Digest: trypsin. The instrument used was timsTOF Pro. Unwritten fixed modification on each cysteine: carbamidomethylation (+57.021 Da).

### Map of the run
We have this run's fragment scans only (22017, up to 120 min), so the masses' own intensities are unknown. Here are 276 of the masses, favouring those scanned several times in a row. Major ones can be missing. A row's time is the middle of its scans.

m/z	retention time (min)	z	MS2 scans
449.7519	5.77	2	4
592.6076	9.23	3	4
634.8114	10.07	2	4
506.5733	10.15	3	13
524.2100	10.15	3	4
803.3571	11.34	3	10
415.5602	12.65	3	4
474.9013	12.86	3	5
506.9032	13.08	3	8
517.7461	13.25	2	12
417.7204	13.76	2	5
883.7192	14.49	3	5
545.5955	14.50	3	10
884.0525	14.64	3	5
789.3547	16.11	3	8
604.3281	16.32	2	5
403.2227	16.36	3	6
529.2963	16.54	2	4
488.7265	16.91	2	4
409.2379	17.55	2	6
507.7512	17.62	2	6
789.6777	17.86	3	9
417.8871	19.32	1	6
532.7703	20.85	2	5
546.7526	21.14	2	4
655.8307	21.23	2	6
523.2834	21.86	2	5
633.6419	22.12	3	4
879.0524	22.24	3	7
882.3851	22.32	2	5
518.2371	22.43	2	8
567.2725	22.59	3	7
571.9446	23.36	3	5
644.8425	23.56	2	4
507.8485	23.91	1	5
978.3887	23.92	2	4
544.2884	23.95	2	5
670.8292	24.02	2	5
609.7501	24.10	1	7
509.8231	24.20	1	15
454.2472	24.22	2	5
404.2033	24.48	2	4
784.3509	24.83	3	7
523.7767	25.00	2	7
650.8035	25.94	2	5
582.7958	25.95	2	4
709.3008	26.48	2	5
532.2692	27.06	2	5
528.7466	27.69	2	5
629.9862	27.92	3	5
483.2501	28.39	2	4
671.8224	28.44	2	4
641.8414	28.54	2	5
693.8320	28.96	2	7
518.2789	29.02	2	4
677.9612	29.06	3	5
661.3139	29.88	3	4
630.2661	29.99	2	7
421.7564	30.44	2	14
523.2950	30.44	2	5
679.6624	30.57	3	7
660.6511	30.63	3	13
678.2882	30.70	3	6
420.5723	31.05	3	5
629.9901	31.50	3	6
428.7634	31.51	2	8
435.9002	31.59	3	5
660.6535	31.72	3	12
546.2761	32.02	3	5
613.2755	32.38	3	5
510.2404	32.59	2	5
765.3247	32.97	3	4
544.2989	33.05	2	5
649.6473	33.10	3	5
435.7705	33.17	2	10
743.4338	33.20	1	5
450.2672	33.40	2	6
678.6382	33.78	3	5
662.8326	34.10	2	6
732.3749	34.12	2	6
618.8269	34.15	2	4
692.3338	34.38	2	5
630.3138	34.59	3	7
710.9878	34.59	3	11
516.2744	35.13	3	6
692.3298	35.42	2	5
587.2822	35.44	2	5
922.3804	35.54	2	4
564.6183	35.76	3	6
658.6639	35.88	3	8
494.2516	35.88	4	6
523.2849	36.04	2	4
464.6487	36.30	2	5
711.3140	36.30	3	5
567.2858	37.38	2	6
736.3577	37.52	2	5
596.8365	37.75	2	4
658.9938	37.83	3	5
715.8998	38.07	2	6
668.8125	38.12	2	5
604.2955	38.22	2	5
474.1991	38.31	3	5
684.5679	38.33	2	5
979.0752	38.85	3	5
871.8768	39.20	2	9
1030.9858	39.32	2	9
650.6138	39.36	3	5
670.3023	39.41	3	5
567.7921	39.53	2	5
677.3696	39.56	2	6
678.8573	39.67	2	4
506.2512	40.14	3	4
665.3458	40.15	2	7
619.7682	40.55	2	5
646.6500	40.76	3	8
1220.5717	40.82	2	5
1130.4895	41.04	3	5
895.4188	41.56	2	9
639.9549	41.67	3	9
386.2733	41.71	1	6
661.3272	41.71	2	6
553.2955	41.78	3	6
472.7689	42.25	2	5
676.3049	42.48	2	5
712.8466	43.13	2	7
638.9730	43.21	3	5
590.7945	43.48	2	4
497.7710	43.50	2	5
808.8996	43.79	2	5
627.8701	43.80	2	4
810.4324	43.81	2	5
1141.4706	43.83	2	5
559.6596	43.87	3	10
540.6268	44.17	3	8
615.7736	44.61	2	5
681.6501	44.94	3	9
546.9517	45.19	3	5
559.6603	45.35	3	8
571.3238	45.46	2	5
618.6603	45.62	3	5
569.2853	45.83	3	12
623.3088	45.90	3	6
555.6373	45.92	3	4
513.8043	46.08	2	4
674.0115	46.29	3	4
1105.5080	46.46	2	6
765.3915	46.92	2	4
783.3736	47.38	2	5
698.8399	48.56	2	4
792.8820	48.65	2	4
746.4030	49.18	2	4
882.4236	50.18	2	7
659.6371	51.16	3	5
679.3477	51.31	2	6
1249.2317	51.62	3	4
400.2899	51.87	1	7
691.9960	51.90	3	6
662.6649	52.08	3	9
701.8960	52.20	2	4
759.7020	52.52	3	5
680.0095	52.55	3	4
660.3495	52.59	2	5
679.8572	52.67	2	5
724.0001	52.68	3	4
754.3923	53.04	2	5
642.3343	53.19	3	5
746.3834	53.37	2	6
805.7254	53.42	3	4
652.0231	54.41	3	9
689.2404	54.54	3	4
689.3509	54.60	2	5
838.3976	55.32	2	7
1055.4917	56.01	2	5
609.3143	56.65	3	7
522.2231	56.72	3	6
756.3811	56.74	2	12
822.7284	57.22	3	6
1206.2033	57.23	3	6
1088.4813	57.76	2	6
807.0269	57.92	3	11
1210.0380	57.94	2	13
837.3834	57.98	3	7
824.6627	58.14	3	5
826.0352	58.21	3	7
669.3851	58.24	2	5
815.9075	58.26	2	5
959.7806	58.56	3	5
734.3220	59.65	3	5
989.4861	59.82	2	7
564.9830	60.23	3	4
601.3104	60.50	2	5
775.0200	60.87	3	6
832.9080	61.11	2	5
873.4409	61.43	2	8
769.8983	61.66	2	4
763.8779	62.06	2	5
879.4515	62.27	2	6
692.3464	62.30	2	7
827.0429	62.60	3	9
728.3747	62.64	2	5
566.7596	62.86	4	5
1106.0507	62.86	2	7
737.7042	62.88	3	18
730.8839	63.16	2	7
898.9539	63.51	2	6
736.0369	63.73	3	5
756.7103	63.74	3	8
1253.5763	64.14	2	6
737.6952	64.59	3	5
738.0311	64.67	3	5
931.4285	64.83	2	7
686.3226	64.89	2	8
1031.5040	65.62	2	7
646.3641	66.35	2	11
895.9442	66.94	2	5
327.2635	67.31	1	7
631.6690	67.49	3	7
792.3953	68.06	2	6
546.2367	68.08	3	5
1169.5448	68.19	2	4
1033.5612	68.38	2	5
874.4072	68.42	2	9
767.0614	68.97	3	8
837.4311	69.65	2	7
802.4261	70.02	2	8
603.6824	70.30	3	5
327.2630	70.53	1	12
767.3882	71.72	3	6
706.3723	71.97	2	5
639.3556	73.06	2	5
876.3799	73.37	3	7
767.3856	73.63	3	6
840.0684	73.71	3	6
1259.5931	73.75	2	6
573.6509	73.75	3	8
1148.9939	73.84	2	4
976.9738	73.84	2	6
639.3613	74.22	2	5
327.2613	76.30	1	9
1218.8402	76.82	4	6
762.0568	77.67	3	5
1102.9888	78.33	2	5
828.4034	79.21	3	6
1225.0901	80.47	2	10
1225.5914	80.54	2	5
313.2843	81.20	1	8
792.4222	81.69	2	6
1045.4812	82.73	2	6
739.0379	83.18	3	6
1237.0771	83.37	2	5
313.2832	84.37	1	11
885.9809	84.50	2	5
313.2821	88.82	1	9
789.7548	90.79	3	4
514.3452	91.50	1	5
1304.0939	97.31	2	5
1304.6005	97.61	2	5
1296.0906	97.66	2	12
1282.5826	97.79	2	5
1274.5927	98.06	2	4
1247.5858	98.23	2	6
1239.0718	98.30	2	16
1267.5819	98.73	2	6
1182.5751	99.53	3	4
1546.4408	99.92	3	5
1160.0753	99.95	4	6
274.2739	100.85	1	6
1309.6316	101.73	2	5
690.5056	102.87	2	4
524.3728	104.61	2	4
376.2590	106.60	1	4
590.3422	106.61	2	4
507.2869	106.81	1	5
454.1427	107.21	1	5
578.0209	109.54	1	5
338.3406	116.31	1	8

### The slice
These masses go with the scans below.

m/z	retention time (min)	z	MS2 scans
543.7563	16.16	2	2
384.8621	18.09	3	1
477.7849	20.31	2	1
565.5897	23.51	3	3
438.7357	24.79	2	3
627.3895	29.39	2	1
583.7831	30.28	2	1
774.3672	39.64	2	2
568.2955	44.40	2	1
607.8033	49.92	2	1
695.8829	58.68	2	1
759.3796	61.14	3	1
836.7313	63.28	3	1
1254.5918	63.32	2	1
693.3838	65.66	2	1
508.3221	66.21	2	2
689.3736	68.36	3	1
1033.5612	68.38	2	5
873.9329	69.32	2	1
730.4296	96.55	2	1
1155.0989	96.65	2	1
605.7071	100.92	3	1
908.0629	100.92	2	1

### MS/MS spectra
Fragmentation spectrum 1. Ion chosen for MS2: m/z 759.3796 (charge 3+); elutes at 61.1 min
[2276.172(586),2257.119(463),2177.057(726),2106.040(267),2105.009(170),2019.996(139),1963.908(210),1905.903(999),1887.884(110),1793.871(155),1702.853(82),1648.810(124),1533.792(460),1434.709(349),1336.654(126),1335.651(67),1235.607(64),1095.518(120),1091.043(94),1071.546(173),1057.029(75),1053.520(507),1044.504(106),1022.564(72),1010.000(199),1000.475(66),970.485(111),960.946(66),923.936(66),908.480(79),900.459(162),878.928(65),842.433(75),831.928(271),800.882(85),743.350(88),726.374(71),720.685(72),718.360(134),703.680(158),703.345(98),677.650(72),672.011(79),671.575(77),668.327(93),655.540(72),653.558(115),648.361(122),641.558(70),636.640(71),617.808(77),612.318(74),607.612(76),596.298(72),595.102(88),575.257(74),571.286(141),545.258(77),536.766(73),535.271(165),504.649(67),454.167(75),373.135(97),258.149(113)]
Assigned peaks: 535.27 is y5, 648.36 is y6, 970.49 is y9, 1071.55 is y10, 617.81 is y11++, 1335.65 is y12, 668.33 is y12++, 1434.71 is y13, 1533.79 is y14, 831.93 is y15++, 1905.90 is y17, 1010.00 is y18++, 2106.04 is y19, 1053.52 is y19++, 2177.06 is y20, 258.15 is b3, 743.35 is b7, 842.43 is b8, 1887.88 is y17-H2O, 1044.50 is y19-H2O++, 596.30 is b6-H2O, 373.14 is int(NEE)
Ranked matches:
1. VASLNEEVVTYTNHAITASEK | very strong, 99%

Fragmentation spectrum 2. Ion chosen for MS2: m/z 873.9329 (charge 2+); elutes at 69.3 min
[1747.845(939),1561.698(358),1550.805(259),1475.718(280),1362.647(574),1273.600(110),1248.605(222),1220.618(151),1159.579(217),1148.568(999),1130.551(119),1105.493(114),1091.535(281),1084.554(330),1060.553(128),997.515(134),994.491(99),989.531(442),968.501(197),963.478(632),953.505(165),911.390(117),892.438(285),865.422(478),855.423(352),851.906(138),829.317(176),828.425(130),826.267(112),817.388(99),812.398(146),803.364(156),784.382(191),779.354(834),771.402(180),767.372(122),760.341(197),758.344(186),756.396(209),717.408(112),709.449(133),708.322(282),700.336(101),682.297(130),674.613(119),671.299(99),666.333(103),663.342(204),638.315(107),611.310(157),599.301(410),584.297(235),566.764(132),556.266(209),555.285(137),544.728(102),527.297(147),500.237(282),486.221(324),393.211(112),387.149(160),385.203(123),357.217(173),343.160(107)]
Assigned peaks: 708.32 is y6, 779.35 is y7, 892.44 is y8, 963.48 is y9, 1091.54 is y10, 1148.57 is y11, 1362.65 is y13, 1475.72 is y14, 385.20 is b4, 500.24 is b5, 599.30 is b6, 784.38 is b8, 855.42 is b9, 968.50 is b10, 1084.55 is y11-CH4SO, 1130.55 is y11-H2O, 638.32 is b7-H2O, 865.42 is precursor-NH3++
Ranked matches:
1. GVDIDVGQAIADEM[Oxidation]GLK | very strong, 99%

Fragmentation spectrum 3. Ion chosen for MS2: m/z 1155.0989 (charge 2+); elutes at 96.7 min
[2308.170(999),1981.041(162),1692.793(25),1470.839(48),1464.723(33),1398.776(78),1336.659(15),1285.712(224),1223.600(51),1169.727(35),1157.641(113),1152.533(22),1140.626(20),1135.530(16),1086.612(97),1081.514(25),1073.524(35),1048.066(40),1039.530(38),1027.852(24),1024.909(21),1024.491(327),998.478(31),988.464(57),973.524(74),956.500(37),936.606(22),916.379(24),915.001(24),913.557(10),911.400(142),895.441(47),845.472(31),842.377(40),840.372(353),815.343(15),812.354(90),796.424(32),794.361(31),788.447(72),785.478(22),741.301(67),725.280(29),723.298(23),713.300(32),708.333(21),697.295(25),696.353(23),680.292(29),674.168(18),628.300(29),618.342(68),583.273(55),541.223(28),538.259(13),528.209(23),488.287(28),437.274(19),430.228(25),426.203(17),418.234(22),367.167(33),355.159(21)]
Assigned peaks: 418.23 is y4, 618.34 is y6, 788.45 is y8, 845.47 is y9, 973.52 is y10, 1086.61 is y11, 1157.64 is y12, 1285.71 is y14, 1398.78 is y15, 1981.04 is y21, 1048.07 is y22++, 426.20 is b4, 541.22 is b5, 741.30 is b7, 840.37 is b8, 911.40 is b9, 1024.49 is b10, 1081.51 is b11, 1152.53 is b12, 1223.60 is b13, 1336.66 is b14, 1464.72 is b15, 956.50 is y10-NH3, 1140.63 is y12-NH3, 1039.53 is y22-NH3++, 723.30 is b7-H2O, 1135.53 is b12-NH3, 583.27 is int(PDEAVA)
Ranked matches:
1. DVNPDEAVAIGAAIQGAVLSGDVK | very strong, 99%

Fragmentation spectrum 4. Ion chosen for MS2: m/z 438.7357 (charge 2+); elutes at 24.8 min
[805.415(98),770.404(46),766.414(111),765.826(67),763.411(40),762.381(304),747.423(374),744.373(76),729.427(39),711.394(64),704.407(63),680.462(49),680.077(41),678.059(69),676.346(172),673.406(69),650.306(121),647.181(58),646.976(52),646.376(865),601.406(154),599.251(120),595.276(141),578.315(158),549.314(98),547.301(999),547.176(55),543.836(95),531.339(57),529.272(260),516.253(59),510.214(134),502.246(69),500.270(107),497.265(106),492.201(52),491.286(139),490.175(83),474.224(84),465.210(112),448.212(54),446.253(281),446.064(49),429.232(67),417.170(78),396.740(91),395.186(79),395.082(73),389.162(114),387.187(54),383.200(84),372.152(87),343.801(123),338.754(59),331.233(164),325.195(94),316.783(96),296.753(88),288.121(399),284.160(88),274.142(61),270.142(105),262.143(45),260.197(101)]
Assigned peaks: 260.20 is y2, 331.23 is y3, 446.25 is y4, 547.30 is y5, 646.38 is y6, 747.42 is y7, 429.23 is y4-NH3, 387.19 is int(VTDA)
Ranked matches:
1. ETVTDALK | strong, 95%

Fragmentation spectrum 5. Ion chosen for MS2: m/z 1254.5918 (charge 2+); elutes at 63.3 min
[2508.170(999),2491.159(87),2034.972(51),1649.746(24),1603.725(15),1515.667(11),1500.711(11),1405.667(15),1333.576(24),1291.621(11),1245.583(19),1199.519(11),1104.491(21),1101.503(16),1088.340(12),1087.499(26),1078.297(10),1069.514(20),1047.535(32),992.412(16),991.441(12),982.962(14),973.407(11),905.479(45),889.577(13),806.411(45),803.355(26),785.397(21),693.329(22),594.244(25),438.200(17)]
Assigned peaks: 594.24 is y5, 693.33 is y6, 806.41 is y7, 905.48 is y8, 1047.54 is y10, 2034.97 is y21, 803.36 is b9, 991.44 is b11, 1333.58 is b14, 1603.73 is b18, 1500.71 is y15-NH3, 973.41 is b11-H2O, 1087.50 is b12-NH3, 1515.67 is b17-NH3, 1245.58 is precursor-H2O++
Ranked matches:
1. DGTVTAGNSSTINDGAAAVIVCSAEK | strong, 90%

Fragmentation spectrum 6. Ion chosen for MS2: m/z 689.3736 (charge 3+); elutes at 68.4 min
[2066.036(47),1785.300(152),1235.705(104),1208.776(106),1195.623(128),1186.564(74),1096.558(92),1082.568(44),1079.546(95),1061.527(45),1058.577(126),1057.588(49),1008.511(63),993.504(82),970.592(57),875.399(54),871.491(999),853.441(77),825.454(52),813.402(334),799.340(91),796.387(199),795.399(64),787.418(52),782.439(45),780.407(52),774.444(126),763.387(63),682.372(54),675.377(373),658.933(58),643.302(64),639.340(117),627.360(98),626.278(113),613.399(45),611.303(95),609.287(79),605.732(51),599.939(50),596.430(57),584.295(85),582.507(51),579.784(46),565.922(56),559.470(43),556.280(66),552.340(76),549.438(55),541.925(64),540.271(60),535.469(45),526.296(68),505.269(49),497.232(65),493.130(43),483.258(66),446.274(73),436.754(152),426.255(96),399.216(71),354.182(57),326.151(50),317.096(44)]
Assigned peaks: 446.27 is y4, 675.38 is y7, 774.44 is y8, 871.49 is y9, 1057.59 is y11, 627.36 is y13++, 399.22 is b4, 584.30 is b6, 813.40 is b9, 1096.56 is b12, 1195.62 is b13, 1235.71 is y13-H2O, 682.37 is y15-H2O++, 825.45 is y18-H2O++, 795.40 is b9-H2O, 796.39 is b9-NH3, 1079.55 is b12-NH3
Ranked matches:
1. GLEVANTGAPVSVPVGTATLGR | strong, 90%

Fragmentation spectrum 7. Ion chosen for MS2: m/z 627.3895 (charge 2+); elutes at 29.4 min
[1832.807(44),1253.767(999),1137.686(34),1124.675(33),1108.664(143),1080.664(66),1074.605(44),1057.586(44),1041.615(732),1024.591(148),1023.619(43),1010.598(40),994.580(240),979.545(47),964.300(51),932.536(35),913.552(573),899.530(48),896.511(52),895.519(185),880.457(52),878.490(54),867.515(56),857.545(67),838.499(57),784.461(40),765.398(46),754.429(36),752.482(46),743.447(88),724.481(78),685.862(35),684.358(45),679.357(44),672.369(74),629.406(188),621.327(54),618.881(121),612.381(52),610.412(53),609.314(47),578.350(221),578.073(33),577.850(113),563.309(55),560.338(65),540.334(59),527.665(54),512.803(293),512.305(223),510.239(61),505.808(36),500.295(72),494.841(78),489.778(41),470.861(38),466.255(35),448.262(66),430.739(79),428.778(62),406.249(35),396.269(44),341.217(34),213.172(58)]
Assigned peaks: 629.41 is y6, 428.78 is y8++, 913.55 is y9, 1041.62 is y10, 577.85 is y11++, 341.22 is b3, 838.50 is b8, 895.52 is b9, 448.26 is b9++, 994.58 is b10, 612.38 is y6-NH3, 1024.59 is y10-NH3, 512.80 is y10-NH3++, 1137.69 is y11-NH3, 878.49 is b9-NH3, 867.52 is a9, 618.88 is precursor-NH3++, 1253.77 is precursor
Ranked matches:
1. VLQGNLGRGVIK | very strong, 99%

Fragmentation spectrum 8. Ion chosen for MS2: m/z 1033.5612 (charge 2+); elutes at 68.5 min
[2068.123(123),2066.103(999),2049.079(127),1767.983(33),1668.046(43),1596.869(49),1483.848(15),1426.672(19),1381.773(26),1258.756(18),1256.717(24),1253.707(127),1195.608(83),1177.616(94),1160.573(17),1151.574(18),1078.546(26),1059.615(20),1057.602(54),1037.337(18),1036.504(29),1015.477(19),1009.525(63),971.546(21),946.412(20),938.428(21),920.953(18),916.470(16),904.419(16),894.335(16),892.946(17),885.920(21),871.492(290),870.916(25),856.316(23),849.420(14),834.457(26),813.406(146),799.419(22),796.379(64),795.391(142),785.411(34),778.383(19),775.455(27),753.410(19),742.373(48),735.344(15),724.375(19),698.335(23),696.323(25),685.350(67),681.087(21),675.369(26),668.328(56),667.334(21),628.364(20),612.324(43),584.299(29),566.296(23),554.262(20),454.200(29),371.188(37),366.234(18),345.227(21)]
The same neutral mass as scan 6, at another charge and at about the same time. The peaks in common include that scan's b6, b9, b13, y7, y9 and y11.
Assigned peaks: 345.23 is y3, 675.37 is y7, 871.49 is y9, 1057.60 is y11, 1253.71 is y13, 1381.77 is y15, 1596.87 is y17, 834.46 is y18++, 584.30 is b6, 685.35 is b7, 742.37 is b8, 813.41 is b9, 1009.53 is b11, 1195.61 is b13, 566.30 is b6-H2O, 667.33 is b7-H2O, 668.33 is b7-NH3, 724.38 is b8-H2O, 795.39 is b9-H2O, 796.38 is b9-NH3, 1078.55 is b12-H2O, 1177.62 is b13-H2O, 785.41 is a9, 2066.10 is precursor
Ranked matches:
1. GLEVANTGAPVSVPVGTATLGR | strong, 90%

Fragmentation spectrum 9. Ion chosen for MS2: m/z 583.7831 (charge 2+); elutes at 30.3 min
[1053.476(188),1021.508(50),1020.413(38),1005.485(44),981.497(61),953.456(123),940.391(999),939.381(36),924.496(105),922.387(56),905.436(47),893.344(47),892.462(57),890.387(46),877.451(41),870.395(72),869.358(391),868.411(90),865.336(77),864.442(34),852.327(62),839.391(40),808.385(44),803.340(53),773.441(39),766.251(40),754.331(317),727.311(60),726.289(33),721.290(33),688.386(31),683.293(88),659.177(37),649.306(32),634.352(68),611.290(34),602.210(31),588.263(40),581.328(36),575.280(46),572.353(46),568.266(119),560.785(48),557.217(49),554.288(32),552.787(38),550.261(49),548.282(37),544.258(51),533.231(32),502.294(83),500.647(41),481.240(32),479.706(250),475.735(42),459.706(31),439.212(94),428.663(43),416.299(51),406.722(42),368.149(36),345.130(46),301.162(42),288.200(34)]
Assigned peaks: 568.27 is y4, 683.29 is y5, 754.33 is y6, 869.36 is y7, 940.39 is y8, 1053.48 is y9, 550.26 is y4-H2O, 852.33 is y7-NH3, 922.39 is y8-H2O
Ranked matches:
1. LIADADETYR | very strong, 99%

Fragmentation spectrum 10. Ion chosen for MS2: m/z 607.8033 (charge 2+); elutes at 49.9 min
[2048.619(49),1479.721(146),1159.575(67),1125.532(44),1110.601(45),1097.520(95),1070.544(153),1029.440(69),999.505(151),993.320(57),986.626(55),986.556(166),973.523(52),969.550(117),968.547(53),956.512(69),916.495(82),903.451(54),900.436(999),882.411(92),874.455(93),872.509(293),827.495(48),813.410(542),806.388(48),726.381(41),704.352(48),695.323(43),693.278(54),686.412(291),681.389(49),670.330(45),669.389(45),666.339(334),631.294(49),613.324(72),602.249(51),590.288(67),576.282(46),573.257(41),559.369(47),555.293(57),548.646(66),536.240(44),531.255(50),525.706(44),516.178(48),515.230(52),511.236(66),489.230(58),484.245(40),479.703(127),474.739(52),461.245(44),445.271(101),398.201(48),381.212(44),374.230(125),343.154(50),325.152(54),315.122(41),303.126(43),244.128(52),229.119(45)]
Assigned peaks: 666.34 is y6, 813.41 is y7, 900.44 is y8, 999.51 is y9, 1070.54 is y10, 398.20 is y7-H2O++, 531.26 is b6-H2O
Ranked matches:
1. GSAVSFGEYGLK | strong, 90%

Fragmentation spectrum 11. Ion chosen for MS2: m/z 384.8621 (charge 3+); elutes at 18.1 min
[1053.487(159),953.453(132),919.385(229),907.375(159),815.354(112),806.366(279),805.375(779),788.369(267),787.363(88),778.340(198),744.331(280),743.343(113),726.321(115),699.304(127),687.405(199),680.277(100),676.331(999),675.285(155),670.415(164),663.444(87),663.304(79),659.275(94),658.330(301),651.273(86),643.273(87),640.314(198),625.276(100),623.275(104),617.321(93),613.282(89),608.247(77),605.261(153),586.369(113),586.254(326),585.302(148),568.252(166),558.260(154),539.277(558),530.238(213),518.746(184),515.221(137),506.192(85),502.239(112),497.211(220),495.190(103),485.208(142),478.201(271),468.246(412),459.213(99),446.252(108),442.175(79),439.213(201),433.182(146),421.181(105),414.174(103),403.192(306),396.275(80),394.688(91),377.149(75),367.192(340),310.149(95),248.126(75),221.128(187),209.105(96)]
Assigned peaks: 367.19 is y3, 468.25 is y4, 539.28 is y5, 676.33 is y6, 805.38 is y7, 403.19 is y7++, 1053.49 is y9, 658.33 is y6-H2O, 787.36 is y7-H2O, 459.21 is b4-H2O, 310.15 is int(HAT), 414.17 is int(FEH), 485.21 is int(FEHA), 515.22 is int(TFEH)
Ranked matches:
1. VTFEHATGYK | very strong, 99%

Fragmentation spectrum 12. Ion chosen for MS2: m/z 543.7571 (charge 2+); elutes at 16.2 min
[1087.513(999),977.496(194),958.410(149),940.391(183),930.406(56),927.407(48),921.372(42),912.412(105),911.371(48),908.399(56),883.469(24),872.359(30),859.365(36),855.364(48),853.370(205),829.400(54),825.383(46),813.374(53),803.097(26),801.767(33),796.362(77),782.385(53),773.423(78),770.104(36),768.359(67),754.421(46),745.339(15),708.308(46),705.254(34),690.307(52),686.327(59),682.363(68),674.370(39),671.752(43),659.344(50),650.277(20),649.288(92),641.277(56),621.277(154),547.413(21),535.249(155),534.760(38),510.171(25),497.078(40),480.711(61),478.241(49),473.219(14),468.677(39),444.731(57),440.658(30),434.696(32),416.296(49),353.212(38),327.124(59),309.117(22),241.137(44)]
Assigned peaks: 745.34 is y6, 859.37 is y8, 930.41 is y9, 649.29 is b6, 796.36 is b7, 853.37 is b8, 940.39 is b9, 912.41 is y9-H2O, 768.36 is a7, 534.76 is precursor-H2O++, 535.25 is precursor-NH3++
Ranked matches:
1. RAGGFCFGSK | very strong, 99%

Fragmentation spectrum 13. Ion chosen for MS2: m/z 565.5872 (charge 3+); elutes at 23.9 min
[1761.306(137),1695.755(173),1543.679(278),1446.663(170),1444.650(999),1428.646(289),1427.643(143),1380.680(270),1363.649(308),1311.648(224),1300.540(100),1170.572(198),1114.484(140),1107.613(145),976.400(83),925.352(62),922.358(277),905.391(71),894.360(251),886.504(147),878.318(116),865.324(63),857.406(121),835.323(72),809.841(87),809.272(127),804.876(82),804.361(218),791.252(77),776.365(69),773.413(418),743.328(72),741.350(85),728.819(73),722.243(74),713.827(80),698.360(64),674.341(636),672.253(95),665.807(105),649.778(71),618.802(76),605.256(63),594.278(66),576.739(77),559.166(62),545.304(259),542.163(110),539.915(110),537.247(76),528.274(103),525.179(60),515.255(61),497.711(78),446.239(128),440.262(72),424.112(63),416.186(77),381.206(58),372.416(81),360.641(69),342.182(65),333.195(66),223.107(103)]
Assigned peaks: 446.24 is y4, 545.30 is y5, 674.34 is y6, 773.41 is y7, 886.50 is y8, 1170.57 is y10, 665.81 is y11++, 1444.65 is y12, 804.36 is y13++, 525.18 is b4, 809.27 is b6, 922.36 is b7, 528.27 is y5-NH3, 1427.64 is y12-NH3, 713.83 is y12-H2O++, 791.25 is b6-H2O, 223.11 is a2, 894.36 is a7
Ranked matches:
1. SYNCHM[Oxidation]LVEVNQGK | very strong, 98%

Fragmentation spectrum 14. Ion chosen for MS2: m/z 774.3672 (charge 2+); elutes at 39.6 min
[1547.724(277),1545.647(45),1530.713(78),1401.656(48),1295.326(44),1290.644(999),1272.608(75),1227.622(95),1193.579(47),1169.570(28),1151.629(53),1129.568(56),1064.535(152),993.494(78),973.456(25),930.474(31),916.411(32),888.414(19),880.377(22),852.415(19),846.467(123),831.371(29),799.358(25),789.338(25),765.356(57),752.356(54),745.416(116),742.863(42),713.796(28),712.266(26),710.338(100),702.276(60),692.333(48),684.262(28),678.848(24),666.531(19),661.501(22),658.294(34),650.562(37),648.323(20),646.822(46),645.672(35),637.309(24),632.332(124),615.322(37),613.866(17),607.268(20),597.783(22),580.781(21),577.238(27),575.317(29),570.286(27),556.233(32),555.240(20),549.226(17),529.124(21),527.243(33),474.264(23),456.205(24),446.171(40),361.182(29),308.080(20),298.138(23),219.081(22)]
Assigned peaks: 361.18 is y3, 474.26 is y4, 575.32 is y5, 632.33 is y6, 745.42 is y7, 846.47 is y8, 993.49 is y9, 1064.54 is y10, 1193.58 is y11, 1290.64 is y12, 710.34 is y13++, 555.24 is b6, 702.28 is b7, 916.41 is b9, 1272.61 is y12-H2O, 637.31 is y12-NH3++, 1401.66 is y13-H2O, 684.26 is b7-H2O, 527.24 is a6, 888.41 is a9, 765.36 is precursor-H2O++, 1547.72 is precursor, 219.08 is int(AM[Oxidation]), 298.14 is int(AEP)
Ranked matches:
1. GAEPEAM[Oxidation]TLGTIGER | very strong, 99%

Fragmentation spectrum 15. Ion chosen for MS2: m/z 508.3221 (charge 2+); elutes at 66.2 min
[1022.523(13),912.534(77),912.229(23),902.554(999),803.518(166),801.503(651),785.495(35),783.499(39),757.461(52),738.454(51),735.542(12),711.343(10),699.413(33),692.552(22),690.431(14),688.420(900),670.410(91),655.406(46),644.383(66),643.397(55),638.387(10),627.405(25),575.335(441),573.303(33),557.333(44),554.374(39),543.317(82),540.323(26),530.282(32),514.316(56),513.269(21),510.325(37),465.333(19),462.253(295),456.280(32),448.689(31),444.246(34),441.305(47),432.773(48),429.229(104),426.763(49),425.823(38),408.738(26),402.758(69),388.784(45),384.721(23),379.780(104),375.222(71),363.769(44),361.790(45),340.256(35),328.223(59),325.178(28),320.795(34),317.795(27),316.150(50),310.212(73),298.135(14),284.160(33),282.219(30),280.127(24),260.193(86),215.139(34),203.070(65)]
Assigned peaks: 260.19 is y2, 375.22 is y3, 462.25 is y4, 575.34 is y5, 688.42 is y6, 801.50 is y7, 902.55 is y8, 215.14 is b2, 328.22 is b3, 441.31 is b4, 444.25 is y4-H2O, 557.33 is y5-H2O, 670.41 is y6-H2O, 783.50 is y7-H2O, 310.21 is b3-H2O, 316.15 is int(LSD), 340.26 is int(ILL), 429.23 is int(LLSD)
Ranked matches:
1. ITILLSDLK | very strong, 99%

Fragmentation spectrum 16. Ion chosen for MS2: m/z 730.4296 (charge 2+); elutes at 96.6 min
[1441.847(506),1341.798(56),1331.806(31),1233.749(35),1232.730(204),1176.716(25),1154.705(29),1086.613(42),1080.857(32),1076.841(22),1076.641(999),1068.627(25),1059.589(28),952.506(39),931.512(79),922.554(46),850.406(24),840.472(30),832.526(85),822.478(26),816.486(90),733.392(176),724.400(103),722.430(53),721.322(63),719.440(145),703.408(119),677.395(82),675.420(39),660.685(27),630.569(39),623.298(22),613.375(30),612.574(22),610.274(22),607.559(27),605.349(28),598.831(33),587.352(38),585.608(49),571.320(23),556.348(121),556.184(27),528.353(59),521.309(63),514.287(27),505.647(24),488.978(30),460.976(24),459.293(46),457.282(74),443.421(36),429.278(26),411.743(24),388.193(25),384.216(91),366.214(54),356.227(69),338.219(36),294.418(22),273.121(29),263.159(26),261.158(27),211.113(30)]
Assigned peaks: no ion series assigned
Ranked matches: unidentified

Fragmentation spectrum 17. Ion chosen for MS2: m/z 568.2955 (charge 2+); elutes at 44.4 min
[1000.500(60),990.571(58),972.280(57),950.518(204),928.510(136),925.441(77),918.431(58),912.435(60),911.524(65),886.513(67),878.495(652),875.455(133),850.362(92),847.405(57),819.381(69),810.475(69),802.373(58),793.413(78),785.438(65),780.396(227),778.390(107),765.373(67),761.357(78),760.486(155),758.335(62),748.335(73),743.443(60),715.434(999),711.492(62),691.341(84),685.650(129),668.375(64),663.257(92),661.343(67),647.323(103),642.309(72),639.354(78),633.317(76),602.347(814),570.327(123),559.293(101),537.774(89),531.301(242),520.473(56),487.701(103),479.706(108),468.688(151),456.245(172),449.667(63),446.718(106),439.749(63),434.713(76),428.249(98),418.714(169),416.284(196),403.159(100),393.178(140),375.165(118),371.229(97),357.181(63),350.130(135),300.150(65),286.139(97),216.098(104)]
Assigned peaks: 416.28 is y4, 602.35 is y6, 715.43 is y7, 878.50 is y8, 439.75 is y8++, 819.38 is b8, 403.16 is b4-H2O, 559.29 is precursor-H2O++, 286.14 is int(ADV), 350.13 is int(DAY)
Ranked matches:
1. ADAYIADVVAK | very strong, 99%

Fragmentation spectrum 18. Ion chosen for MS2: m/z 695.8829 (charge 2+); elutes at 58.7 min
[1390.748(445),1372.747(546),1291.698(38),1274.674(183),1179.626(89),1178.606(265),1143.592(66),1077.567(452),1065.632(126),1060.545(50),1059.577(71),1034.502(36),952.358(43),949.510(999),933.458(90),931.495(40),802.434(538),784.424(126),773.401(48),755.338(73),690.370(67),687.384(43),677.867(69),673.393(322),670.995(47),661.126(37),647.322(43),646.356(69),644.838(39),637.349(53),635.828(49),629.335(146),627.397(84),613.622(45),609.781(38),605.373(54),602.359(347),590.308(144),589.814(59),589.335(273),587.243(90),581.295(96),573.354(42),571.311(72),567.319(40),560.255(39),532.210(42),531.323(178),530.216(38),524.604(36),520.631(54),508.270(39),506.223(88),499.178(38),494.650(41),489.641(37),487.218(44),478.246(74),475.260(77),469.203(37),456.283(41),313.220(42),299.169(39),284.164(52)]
Assigned peaks: 531.32 is y5, 602.36 is y6, 673.39 is y7, 802.43 is y8, 949.51 is y9, 475.26 is y9++, 1077.57 is y10, 1178.61 is y11, 589.81 is y11++, 1291.70 is y12, 646.36 is y12++, 589.34 is b5, 784.42 is y8-H2O, 931.50 is y9-H2O, 1059.58 is y10-H2O, 1060.55 is y10-NH3, 581.30 is y11-NH3++, 1274.67 is y12-NH3, 637.35 is y12-H2O++, 687.38 is precursor-NH3++, 506.22 is int(TQFE)
Ranked matches:
1. VLTQFEAAGLVSR | very strong, 99%

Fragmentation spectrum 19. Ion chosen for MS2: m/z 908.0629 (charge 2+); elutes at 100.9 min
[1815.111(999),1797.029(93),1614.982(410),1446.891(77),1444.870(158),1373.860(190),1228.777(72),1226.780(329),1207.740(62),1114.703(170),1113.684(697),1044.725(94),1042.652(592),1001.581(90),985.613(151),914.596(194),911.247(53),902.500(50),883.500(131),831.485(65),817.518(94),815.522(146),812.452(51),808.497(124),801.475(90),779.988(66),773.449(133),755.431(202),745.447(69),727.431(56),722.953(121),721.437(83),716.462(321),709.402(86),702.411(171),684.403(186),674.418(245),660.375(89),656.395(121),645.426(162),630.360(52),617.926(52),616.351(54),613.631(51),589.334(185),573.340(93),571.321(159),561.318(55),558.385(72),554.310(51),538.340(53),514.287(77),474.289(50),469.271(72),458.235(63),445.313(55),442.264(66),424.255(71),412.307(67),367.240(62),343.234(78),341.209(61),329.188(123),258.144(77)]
Assigned peaks: 445.31 is y4, 558.39 is y5, 645.43 is y6, 716.46 is y7, 815.52 is y8, 914.60 is y9, 1042.65 is y11, 1113.68 is y12, 1226.78 is y13, 1373.86 is y14, 1444.87 is y15, 722.95 is y15++, 1614.98 is y17, 258.14 is b3, 442.26 is b5, 589.33 is b6, 702.41 is b7, 773.45 is b8, 424.26 is b5-H2O, 571.32 is b6-H2O, 684.40 is b7-H2O, 755.43 is b8-H2O, 812.45 is b9-H2O, 883.50 is b10-H2O, 674.42 is a7
Ranked matches:
1. TVGIAFLAGAVVASLLGKK | very strong, 99%

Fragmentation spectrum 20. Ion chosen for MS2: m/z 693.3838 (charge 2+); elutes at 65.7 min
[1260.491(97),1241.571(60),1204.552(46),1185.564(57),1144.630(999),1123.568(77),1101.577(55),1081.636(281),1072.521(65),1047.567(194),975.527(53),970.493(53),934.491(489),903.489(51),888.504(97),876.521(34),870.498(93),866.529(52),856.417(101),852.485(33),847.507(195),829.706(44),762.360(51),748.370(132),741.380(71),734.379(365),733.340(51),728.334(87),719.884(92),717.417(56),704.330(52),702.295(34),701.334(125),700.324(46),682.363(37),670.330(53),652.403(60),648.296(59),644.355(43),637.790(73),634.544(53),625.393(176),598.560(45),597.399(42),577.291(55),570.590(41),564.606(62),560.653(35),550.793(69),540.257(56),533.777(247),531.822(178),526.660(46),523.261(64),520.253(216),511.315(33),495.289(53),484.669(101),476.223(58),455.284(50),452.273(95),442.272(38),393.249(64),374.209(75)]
Assigned peaks: 520.25 is y4, 734.38 is y6, 934.49 is y8, 1047.57 is y9, 1144.63 is y10, 652.40 is b6, 866.53 is b8, 870.50 is y8-CH4SO
Ranked matches:
1. LQPLSLTIPM[Oxidation]TR | strong, 90%

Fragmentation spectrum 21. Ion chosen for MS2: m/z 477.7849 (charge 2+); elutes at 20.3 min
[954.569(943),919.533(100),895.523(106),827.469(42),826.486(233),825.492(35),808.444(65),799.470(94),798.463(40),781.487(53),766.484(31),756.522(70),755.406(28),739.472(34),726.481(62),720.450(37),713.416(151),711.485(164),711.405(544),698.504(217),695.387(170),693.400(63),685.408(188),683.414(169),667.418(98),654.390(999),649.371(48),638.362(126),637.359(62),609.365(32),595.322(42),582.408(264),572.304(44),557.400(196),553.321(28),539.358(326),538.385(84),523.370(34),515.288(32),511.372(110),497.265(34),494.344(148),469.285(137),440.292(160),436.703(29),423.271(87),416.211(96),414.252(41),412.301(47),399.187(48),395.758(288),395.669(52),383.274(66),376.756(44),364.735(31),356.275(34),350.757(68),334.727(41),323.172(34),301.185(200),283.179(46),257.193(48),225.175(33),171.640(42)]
Assigned peaks: 301.19 is y3, 416.21 is y4, 515.29 is y5, 572.30 is y6, 798.46 is y8, 383.27 is b3, 440.29 is b4, 539.36 is b5, 654.39 is b6, 711.41 is b7, 399.19 is y4-NH3, 497.27 is y5-H2O, 423.27 is b4-NH3, 637.36 is b6-NH3, 693.40 is b7-H2O, 412.30 is a4, 683.41 is a7, 469.29 is precursor-NH3++, 954.57 is precursor
Ranked matches:
1. RILGVDGPK | very strong, 99%

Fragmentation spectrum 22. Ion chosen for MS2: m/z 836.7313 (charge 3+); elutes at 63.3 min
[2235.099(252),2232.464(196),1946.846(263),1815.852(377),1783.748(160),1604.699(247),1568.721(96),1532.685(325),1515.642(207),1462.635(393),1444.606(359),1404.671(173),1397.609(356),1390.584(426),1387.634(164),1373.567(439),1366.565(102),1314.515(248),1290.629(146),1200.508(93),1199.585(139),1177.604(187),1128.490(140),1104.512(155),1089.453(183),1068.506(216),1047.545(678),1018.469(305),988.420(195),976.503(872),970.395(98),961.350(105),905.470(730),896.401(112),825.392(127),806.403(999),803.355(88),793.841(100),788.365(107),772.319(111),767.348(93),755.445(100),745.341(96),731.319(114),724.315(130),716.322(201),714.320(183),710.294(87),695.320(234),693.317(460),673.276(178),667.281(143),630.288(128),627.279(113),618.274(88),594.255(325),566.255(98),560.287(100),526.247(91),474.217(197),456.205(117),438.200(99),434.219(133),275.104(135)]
Same neutral mass as scan 5, at another charge and at about the same time. Shared peaks include that scan's b9, y5, y6, y7, y8 and y10.
Assigned peaks: 434.22 is y4, 594.26 is y5, 693.32 is y6, 806.40 is y7, 905.47 is y8, 976.50 is y9, 1047.55 is y10, 1290.63 is y13, 1404.67 is y14, 1068.51 is y22++, 2235.10 is y23, 474.22 is b5, 716.32 is b8, 803.36 is b9, 1104.51 is b12, 1390.58 is b15, 1532.69 is b17, 1815.85 is b20, 1387.63 is y14-NH3, 456.21 is b5-H2O, 1373.57 is b15-NH3, 1444.61 is b16-NH3, 1515.64 is b17-NH3
Ranked matches:
1. DGTVTAGNSSTINDGAAAVIVCSAEK | very strong, 99%

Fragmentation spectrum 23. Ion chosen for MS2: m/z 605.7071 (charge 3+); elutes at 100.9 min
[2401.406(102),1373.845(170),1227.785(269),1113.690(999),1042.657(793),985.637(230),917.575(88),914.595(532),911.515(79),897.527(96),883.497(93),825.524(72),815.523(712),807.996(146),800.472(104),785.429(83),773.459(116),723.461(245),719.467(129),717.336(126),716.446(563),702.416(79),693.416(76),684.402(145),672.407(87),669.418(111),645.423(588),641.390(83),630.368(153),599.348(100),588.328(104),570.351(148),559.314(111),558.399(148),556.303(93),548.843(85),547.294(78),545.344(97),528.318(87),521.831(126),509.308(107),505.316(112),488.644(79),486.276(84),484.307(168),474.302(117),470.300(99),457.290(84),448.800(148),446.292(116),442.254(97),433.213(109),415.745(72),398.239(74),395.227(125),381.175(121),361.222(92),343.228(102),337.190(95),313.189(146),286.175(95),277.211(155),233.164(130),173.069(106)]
The same neutral mass as scan 19, at another charge and at about the same time. Recurring here: that scan's b8, y5, y6, y8, y9, y11, y12 and y14.
Assigned peaks: 558.40 is y5, 645.42 is y6, 815.52 is y8, 914.60 is y9, 985.64 is y10, 1042.66 is y11, 521.83 is y11++, 1113.69 is y12, 1373.85 is y14, 808.00 is y17++, 702.42 is b7, 773.46 is b8, 448.80 is y9-H2O++, 548.84 is y12-NH3++, 684.40 is b7-H2O, 883.50 is b10-H2O
Ranked matches:
1. TVGIAFLAGAVVASLLGKK | very strong, 99%

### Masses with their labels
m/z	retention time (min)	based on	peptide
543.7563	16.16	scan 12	RAGGFCFGSK
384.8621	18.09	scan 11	VTFEHATGYK
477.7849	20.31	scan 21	RILGVDGPK
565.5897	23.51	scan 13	SYNCHM[Oxidation]LVEVNQGK
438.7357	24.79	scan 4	ETVTDALK
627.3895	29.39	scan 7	VLQGNLGRGVIK
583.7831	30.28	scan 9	LIADADETYR
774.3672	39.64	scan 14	GAEPEAM[Oxidation]TLGTIGER
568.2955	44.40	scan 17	ADAYIADVVAK
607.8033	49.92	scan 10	GSAVSFGEYGLK
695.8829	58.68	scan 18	VLTQFEAAGLVSR
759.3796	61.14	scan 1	VASLNEEVVTYTNHAITASEK
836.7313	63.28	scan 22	DGTVTAGNSSTINDGAAAVIVCSAEK
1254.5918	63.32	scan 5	DGTVTAGNSSTINDGAAAVIVCSAEK
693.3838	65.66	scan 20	LQPLSLTIPM[Oxidation]TR
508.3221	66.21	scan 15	ITILLSDLK
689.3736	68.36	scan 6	GLEVANTGAPVSVPVGTATLGR
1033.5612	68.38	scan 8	GLEVANTGAPVSVPVGTATLGR
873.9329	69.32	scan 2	GVDIDVGQAIADEM[Oxidation]GLK
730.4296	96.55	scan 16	unlabelled
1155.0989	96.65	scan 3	DVNPDEAVAIGAAIQGAVLSGDVK
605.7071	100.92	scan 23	TVGIAFLAGAVVASLLGKK
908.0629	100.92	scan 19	TVGIAFLAGAVVASLLGKK